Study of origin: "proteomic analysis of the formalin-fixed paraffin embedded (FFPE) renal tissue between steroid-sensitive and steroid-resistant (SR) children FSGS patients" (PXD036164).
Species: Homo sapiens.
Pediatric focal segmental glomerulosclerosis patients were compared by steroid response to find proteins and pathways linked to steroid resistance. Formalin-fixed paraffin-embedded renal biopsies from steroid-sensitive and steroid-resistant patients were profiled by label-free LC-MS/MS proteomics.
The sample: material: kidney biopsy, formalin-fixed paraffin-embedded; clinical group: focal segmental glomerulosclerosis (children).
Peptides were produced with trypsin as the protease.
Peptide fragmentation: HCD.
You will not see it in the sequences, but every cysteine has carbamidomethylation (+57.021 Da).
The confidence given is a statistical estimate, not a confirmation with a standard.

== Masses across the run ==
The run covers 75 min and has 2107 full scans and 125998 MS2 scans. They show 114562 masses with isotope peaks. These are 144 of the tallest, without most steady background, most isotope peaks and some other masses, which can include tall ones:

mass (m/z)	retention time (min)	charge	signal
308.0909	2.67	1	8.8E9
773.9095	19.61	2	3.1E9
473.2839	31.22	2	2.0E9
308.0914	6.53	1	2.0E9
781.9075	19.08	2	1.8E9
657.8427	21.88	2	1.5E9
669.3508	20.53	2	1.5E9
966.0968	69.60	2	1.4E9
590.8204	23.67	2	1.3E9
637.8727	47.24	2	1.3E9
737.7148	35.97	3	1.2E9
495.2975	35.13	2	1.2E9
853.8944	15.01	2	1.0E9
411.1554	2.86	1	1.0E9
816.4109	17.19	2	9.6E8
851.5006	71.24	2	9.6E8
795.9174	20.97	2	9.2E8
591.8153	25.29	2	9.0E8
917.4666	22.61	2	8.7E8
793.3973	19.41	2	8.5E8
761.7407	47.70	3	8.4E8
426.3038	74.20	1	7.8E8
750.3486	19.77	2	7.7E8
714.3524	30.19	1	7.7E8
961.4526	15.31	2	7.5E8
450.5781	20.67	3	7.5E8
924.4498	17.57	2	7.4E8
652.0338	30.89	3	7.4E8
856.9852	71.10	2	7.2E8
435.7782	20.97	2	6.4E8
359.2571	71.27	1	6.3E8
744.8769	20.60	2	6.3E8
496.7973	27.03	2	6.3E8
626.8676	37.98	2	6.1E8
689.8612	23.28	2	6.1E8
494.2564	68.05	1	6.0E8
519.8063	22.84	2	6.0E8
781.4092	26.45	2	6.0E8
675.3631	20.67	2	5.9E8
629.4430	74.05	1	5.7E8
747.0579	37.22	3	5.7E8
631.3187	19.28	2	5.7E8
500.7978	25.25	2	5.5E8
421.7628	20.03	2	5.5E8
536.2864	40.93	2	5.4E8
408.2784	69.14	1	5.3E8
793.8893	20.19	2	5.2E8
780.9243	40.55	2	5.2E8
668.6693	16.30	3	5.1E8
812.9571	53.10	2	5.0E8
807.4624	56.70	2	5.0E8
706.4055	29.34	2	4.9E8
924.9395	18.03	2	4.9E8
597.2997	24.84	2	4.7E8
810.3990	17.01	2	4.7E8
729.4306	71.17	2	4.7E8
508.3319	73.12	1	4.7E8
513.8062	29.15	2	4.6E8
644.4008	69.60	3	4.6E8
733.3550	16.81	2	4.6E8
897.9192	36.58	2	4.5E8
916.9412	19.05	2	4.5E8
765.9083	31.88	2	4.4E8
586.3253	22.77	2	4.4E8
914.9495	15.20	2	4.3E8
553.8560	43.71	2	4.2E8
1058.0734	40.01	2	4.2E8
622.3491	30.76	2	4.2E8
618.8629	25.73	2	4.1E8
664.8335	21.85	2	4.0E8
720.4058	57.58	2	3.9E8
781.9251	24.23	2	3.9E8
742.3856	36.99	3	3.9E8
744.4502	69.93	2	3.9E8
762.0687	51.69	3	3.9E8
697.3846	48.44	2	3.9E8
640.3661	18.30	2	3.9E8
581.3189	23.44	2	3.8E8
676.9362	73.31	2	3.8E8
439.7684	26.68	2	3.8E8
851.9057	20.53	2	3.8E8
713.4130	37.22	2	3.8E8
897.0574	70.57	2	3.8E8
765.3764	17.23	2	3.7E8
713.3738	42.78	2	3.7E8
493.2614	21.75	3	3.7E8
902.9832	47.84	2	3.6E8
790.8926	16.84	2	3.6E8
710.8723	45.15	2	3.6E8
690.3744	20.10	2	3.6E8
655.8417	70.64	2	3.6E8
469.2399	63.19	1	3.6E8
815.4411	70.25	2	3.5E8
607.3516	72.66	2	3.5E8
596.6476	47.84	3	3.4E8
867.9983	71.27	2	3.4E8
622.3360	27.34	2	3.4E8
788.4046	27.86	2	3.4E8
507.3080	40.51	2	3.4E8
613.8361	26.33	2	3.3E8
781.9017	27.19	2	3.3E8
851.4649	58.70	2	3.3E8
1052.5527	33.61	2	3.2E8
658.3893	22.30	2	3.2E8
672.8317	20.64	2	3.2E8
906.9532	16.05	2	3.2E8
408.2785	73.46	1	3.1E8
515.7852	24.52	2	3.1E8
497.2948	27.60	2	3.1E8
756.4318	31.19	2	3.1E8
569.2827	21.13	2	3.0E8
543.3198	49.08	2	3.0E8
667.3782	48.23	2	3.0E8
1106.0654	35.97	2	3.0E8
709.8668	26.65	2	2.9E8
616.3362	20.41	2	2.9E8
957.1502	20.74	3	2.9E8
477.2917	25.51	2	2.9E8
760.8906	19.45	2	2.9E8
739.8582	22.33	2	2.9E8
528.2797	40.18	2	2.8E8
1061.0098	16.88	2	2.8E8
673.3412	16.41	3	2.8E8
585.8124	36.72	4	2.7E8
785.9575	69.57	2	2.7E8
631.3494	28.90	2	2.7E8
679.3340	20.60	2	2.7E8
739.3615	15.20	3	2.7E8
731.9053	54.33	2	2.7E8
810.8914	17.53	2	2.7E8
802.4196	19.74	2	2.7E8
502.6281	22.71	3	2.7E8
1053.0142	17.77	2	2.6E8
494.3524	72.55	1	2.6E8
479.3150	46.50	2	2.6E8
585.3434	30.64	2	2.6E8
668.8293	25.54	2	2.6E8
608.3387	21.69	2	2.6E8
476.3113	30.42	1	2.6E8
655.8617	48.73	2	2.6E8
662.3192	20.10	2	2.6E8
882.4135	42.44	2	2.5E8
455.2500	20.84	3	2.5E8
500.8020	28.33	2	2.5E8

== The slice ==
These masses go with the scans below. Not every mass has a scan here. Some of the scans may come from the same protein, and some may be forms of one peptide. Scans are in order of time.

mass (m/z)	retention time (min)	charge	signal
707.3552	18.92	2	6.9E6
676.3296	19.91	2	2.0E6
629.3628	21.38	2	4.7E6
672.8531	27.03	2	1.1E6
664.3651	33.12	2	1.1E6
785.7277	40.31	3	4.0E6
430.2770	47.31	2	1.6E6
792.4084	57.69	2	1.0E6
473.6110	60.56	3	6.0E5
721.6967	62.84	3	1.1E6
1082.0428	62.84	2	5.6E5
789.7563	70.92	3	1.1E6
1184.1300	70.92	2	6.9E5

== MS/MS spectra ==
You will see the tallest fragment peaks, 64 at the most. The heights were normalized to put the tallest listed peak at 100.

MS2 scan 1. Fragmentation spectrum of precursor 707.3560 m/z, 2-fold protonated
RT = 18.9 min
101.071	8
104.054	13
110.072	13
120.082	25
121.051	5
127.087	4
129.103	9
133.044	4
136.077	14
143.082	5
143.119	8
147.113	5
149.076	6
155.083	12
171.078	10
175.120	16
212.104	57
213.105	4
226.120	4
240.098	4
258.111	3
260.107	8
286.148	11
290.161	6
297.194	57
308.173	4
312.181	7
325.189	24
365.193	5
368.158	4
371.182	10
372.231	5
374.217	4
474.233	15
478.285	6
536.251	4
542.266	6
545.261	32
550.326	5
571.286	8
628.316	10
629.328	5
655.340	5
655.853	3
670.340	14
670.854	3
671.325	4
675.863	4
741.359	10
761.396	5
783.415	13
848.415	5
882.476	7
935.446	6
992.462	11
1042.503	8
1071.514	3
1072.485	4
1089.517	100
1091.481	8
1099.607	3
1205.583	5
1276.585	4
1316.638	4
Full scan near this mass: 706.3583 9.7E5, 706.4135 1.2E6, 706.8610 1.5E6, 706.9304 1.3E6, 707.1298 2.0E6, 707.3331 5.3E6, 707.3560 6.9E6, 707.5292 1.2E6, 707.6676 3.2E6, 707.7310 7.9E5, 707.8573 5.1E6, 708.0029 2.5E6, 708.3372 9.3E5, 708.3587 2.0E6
Peak identities:
175.120,y1
374.217,y4
848.415,y8
935.446,y9
992.462,y10
1089.517,y11
545.261,y11 2+
1316.638,y14
155.083,b2
212.104,b3
325.189,b4
1071.514,y11-H2O
1072.485,y11-NH3
127.087,a2
297.194,a4
143.082,int. AA
133.044,C(cam) immonium
Peptide candidates:
#1 PGGLPGSSCNLGAAR [99%]

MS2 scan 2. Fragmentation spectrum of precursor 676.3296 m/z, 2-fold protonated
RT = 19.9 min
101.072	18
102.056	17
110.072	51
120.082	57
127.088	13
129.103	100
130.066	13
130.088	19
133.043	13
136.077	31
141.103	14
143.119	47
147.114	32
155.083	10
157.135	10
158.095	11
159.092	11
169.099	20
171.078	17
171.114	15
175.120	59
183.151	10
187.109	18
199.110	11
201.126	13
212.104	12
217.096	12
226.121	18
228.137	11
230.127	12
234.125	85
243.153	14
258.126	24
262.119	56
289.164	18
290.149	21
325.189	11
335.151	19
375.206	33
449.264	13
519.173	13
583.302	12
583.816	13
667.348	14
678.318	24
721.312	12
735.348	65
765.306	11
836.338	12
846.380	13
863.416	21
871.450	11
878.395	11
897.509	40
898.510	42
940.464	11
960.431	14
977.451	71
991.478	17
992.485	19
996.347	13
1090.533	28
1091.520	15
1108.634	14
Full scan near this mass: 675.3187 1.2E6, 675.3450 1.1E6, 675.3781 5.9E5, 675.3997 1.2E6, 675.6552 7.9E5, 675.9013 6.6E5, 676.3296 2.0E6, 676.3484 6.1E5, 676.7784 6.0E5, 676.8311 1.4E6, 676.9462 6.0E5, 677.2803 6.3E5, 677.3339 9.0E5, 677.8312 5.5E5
Peak identities:
175.120,y1
289.164,y2
678.318,y5
735.348,y6
863.416,y7
977.451,y8
1090.533,y9
262.119,b2
375.206,b3
158.095,y1-NH3
846.380,y7-NH3
960.431,y8-NH3
234.125,a2
101.072,Q immonium
102.056,E immonium
120.082,F immonium
136.077,Y immonium
Peptide candidates:
#1 NFINQGPYENR [99%]

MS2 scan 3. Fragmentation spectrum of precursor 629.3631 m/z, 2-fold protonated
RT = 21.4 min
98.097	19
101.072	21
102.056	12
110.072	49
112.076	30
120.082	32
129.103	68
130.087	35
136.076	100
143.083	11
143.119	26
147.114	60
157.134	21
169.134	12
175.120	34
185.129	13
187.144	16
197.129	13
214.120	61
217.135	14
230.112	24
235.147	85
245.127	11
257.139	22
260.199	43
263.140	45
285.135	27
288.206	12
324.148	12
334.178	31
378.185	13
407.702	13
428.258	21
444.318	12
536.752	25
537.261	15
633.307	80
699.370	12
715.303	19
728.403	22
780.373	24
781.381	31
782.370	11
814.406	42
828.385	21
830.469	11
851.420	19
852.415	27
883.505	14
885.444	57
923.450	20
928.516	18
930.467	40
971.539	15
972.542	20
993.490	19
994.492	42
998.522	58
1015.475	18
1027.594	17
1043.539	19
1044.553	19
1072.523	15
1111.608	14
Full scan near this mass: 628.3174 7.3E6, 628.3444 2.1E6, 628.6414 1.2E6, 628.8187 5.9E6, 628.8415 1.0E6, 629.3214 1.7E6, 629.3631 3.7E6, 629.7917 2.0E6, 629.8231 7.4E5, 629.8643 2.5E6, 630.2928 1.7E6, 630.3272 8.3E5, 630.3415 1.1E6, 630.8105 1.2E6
Peak identities:
147.114,y1
260.199,y2
444.318,y4
830.469,y8
1044.553,y10
428.258,b4
699.370,b7
814.406,b8
407.702,b8 2+
885.444,b9
998.522,b10
1111.608,b11
129.103,y1-H2O
130.087,y1-NH3
197.129,b2-NH3
102.056,E immonium
Peptide candidates:
#1 K(+14.02)AVDEAADALLK [90%]

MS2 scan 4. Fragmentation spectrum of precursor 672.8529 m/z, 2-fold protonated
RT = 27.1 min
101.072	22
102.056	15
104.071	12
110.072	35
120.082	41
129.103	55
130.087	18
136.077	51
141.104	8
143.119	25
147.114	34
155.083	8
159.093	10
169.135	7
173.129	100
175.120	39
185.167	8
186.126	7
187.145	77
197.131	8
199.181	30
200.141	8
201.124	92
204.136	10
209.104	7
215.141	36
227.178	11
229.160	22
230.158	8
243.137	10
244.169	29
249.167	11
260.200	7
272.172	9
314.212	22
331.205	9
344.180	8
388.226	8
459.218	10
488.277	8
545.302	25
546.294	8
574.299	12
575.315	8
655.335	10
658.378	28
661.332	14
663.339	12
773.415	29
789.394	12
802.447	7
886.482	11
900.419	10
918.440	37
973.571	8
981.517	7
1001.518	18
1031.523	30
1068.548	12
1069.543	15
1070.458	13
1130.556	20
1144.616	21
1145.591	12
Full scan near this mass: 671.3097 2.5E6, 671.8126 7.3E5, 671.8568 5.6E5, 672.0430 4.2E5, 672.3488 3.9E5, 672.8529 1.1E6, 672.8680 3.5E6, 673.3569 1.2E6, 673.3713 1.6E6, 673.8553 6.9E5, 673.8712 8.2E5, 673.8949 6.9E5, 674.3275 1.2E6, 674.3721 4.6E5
Peak identities:
147.114,y1
488.277,y4
545.302,y5
658.378,y6
773.415,y7
886.482,y8
1001.518,y9
1130.556,y10
215.141,b2
344.180,b3
459.218,b4
129.103,y1-H2O
130.087,y1-NH3
197.131,b2-H2O
187.145,a2
102.056,E immonium
Peptide candidates:
#1 TLEDIDLGPTE(+14.02)K [85%]

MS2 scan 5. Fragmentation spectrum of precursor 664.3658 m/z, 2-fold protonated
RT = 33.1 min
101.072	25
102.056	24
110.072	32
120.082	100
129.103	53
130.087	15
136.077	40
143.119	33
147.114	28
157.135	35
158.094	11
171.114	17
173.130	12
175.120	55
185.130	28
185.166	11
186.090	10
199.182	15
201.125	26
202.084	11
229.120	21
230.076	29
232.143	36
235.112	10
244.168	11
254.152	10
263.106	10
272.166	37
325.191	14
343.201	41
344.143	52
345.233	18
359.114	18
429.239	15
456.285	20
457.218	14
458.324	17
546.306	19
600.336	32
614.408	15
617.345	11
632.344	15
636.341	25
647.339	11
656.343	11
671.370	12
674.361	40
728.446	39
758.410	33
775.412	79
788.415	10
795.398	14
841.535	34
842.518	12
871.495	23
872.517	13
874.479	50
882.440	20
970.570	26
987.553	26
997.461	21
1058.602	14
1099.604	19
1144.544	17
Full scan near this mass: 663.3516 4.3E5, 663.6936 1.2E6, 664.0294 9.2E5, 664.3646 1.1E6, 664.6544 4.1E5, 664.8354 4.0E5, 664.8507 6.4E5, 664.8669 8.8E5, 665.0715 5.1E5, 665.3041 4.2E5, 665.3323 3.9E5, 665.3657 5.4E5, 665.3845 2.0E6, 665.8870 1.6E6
Peak identities:
147.114,y1
600.336,y5
671.370,y6
758.410,y7
871.495,y8
1099.604,y10
229.120,b2
344.143,b3
129.103,y1-H2O
130.087,y1-NH3
201.125,a2
101.072,Q immonium
Peptide candidates:
#1 IDDILSAPDLQK [99%]

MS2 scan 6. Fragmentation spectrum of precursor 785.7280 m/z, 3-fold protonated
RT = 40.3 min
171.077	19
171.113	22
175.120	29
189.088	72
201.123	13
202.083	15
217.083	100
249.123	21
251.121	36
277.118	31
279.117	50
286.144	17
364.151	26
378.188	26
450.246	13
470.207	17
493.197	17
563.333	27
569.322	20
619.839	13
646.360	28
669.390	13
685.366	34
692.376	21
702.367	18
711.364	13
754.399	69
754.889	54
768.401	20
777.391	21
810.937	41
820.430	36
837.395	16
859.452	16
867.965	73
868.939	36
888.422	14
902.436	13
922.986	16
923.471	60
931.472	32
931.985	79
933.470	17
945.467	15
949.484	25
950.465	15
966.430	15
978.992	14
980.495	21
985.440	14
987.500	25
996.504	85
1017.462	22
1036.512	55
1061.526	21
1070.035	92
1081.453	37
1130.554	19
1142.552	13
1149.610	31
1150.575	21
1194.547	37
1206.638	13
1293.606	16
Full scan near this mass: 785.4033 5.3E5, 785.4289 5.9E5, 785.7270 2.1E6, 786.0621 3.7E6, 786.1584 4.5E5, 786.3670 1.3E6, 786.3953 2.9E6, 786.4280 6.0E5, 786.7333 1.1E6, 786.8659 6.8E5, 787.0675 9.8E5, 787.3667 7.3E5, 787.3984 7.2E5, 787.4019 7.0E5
Peak identities:
175.120,y1
450.246,y3
563.333,y4
692.376,y5
820.430,y6
949.484,y7
1036.512,y8
1149.610,y9
646.360,y10 2+
754.399,y12 2+
810.937,y13 2+
867.965,y14 2+
931.985,y15 2+
996.504,y16 2+
1070.035,y17 2+
217.083,b2
364.151,b3
493.197,b4
931.472,y7-H2O
702.367,y11-NH3 2+
859.452,y14-NH3 2+
922.986,y15-H2O 2+
923.471,y15-NH3 2+
987.500,y16-H2O 2+
1061.526,y17-NH3 2+
189.088,a2
201.123,int. LS
249.123,int. EF-CO
277.118,int. EF
Peptide candidates:
#1 SEFEQNLSEK(+14.02)LSEQELQFR [80%]
#2 SEFEQNLSE(+14.02)KLSEQELQFR [5%]
Positional isomers that this scan does not fully resolve.

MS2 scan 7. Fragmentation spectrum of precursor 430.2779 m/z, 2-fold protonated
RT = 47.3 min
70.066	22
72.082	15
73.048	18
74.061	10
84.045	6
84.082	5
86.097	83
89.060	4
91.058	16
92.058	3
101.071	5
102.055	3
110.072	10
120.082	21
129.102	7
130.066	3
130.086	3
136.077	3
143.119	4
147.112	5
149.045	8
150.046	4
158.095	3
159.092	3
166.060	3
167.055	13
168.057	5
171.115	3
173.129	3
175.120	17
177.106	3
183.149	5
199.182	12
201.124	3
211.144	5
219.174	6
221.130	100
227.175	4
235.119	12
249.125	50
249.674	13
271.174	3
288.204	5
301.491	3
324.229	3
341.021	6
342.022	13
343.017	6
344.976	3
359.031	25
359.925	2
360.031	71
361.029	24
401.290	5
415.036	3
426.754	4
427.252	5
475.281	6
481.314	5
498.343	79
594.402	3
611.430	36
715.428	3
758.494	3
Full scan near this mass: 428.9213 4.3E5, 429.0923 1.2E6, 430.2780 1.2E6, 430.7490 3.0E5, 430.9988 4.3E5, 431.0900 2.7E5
Peak identities:
175.120,y1
288.204,y2
401.290,y3
498.343,y4
249.674,y4 2+
611.430,y5
758.494,y6
249.125,b2
158.095,y1-NH3
271.174,y2-NH3
481.314,y4-NH3
594.402,y5-NH3
74.061,a1
221.130,a2
183.149,int. LP-CO
199.182,int. LL-CO
211.144,int. LP
227.175,int. LL
324.229,int. LPL
70.066,P immonium
86.097,L/I immonium
120.082,F immonium
Peptide candidates:
#1 TFLPLLR [99%]

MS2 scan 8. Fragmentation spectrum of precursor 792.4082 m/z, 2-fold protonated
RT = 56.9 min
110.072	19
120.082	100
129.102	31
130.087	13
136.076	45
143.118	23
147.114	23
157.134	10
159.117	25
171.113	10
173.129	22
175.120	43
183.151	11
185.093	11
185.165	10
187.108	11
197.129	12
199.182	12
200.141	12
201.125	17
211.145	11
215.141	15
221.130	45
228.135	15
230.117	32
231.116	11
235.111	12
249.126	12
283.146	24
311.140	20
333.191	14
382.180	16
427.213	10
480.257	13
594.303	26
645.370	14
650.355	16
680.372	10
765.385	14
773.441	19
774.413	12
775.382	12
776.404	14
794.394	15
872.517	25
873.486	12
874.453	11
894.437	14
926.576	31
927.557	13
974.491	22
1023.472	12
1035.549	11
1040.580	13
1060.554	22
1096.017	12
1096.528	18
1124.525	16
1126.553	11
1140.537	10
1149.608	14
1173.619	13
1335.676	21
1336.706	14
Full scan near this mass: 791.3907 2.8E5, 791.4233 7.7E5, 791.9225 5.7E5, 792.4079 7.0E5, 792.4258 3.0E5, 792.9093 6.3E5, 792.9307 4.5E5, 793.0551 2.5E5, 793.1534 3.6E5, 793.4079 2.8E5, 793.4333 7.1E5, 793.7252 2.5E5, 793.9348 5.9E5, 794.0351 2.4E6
Peak identities:
147.114,y1
645.370,y5
773.441,y6
872.517,y7
1149.608,y9
1335.676,y11
249.126,b2
129.102,y1-H2O
130.087,y1-NH3
231.116,b2-H2O
221.130,a2
120.082,F immonium
136.076,Y immonium
Peptide candidates:
#1 TFGENYVQELLE(+14.02)K [45%]
#2 TFGENYVQE(+14.02)LLEK [45%]
Positional isomers that this scan does not fully resolve.

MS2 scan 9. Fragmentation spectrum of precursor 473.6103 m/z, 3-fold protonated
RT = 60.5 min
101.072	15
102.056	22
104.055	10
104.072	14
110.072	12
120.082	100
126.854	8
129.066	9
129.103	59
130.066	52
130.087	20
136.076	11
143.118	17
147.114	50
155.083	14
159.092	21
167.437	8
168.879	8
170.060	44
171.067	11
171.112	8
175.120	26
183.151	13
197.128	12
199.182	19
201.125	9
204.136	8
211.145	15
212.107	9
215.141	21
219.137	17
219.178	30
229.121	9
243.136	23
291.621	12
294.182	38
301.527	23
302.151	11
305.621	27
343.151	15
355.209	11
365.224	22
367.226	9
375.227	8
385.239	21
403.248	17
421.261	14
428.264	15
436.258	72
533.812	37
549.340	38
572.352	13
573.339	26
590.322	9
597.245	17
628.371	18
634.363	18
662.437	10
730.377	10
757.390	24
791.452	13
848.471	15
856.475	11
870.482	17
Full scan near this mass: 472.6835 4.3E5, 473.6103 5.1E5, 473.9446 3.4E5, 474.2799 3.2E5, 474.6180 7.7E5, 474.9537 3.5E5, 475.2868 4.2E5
Peak identities:
147.114,y1
294.182,y2
365.224,y3
436.258,y4
549.340,y5
791.452,y7
428.264,b3
757.390,b6
870.482,b7
129.103,y1-H2O
130.087,y1-NH3
102.056,E immonium
120.082,F immonium
159.092,W immonium
Peptide candidates:
#1 IKWAEELIAAFK [99%]

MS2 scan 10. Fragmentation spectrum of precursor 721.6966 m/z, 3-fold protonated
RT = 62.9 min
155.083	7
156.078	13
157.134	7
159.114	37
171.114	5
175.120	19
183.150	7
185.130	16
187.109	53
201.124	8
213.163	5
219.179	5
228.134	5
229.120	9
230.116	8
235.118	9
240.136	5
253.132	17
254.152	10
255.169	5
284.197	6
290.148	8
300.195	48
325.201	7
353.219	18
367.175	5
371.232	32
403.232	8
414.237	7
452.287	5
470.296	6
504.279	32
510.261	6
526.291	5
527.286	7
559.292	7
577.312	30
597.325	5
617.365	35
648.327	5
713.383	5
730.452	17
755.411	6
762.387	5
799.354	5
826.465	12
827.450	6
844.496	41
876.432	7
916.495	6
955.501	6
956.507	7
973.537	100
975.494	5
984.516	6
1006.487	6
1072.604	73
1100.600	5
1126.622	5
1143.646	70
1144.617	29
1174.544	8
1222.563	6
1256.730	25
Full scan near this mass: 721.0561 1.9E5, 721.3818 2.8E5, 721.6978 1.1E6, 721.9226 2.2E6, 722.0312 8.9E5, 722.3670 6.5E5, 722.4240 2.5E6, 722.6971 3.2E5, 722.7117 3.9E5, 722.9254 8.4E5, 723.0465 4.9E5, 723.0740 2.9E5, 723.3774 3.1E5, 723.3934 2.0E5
Peak identities:
156.078,y1
253.132,y2
367.175,y3
577.312,y5
762.387,y7
876.432,y8
155.083,b2
254.152,b3
353.219,b4
799.354,b8
1174.544,b11
235.118,y2-H2O
Peptide candidates:
#1 GPVVMAEDFLDINGQPINPH [90%]

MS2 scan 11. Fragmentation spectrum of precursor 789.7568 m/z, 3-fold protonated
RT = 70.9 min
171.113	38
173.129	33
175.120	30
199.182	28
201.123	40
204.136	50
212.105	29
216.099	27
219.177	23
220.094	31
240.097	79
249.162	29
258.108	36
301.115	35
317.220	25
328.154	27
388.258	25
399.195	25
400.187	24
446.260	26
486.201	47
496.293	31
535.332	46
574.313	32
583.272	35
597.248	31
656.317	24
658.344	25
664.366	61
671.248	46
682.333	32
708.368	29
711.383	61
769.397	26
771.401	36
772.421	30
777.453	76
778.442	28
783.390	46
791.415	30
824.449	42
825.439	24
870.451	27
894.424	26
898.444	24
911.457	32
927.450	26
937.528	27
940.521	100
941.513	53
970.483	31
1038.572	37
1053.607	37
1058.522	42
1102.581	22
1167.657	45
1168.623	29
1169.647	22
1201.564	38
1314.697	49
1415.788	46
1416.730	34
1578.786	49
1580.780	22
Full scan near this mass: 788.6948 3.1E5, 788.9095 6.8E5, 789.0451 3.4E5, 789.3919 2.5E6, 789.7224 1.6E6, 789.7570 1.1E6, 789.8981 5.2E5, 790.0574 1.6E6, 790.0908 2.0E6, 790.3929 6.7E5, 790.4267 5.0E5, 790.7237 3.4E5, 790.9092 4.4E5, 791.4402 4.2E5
Peak identities:
388.258,y3
535.332,y4
664.366,y5
777.453,y6
940.521,y7
1053.607,y8
171.113,b2
656.317,b7
769.397,b8
870.451,b9
1201.564,b12
791.415,y13-NH3 2+
Peptide candidates:
#1 AVVGEEALTSEDLLYLEFLQK [99%]

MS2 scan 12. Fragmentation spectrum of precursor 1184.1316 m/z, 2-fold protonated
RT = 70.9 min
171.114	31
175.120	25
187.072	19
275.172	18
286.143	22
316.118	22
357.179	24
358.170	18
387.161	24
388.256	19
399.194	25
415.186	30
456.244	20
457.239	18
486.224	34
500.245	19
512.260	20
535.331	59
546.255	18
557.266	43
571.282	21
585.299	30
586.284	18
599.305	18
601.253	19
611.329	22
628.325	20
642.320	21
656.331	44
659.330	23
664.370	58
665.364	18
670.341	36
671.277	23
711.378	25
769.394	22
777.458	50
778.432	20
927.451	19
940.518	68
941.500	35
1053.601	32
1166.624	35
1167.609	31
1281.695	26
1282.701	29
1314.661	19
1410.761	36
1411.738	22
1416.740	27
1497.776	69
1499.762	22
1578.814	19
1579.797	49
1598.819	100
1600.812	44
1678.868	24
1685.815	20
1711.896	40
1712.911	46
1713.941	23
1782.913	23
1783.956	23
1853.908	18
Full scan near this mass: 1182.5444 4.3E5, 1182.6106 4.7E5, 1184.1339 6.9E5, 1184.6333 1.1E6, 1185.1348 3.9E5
The same neutral mass as scan 11, in a different charge state and at about the same time. Recurring here: that scan's b7, b8, y3, y4, y5, y6, y7 and y8.
Peak identities:
275.172,y2
388.256,y3
535.331,y4
664.370,y5
777.458,y6
940.518,y7
1053.601,y8
1281.695,y10
1410.761,y11
1497.776,y12
1598.819,y13
1711.896,y14
171.114,b2
456.244,b5
585.299,b6
656.331,b7
769.394,b8
1314.661,b13
286.143,int. VGE
415.186,int. VGEE
1282.701,y10 iso1
1712.911,y14 iso1
Peptide candidates:
#1 AVVGEEALTSEDLLYLEFLQK [99%]

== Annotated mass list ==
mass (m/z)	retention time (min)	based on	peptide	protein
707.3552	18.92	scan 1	PGGLPGSSCNLGAAR	ATP6V1B1
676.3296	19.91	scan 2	NFINQGPYENR	ATP6V1B1
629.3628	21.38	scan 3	K(+14.02)AVDEAADALLK	IMMT
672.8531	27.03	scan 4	TLEDIDLGPTE(+14.02)K	CLYBL
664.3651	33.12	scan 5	IDDILSAPDLQK	ARMCX1
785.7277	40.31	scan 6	SEFEQNLSEK(+14.02)LSEQELQFR (site uncertain)	IMMT
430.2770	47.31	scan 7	TFLPLLR	HSD17B2
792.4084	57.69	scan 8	TFGENYVQELLE(+14.02)K (site uncertain)	PLPBP
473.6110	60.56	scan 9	IKWAEELIAAFK	CLYBL
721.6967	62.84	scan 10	GPVVMAEDFLDINGQPINPH	ATP6V1B1
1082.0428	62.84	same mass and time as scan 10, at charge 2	GPVVMAEDFLDINGQPINPH	ATP6V1B1
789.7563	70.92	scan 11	AVVGEEALTSEDLLYLEFLQK	ATP6V1B1
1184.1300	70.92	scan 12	AVVGEEALTSEDLLYLEFLQK	ATP6V1B1

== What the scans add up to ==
- Scans 1, 2, 10, 11 and 12: 4 peptides of V-type proton ATPase subunit B, kidney isoform (ATP6V1B1, P15313). These scans cover residues 9-23, 136-155, 431-451 and 455-465 of its 513 residues.
- Scans 3 and 6: 2 peptides of MICOS complex subunit MIC60 (IMMT, Q16891). These scans cover residues 286-297 and 507-525 of its 758 residues.
- Scans 4 and 9: 2 peptides of Citramalyl-CoA lyase, mitochondrial (CLYBL, Q8N0X4). These scans cover residues 93-104 and 291-302 of its 340 residues.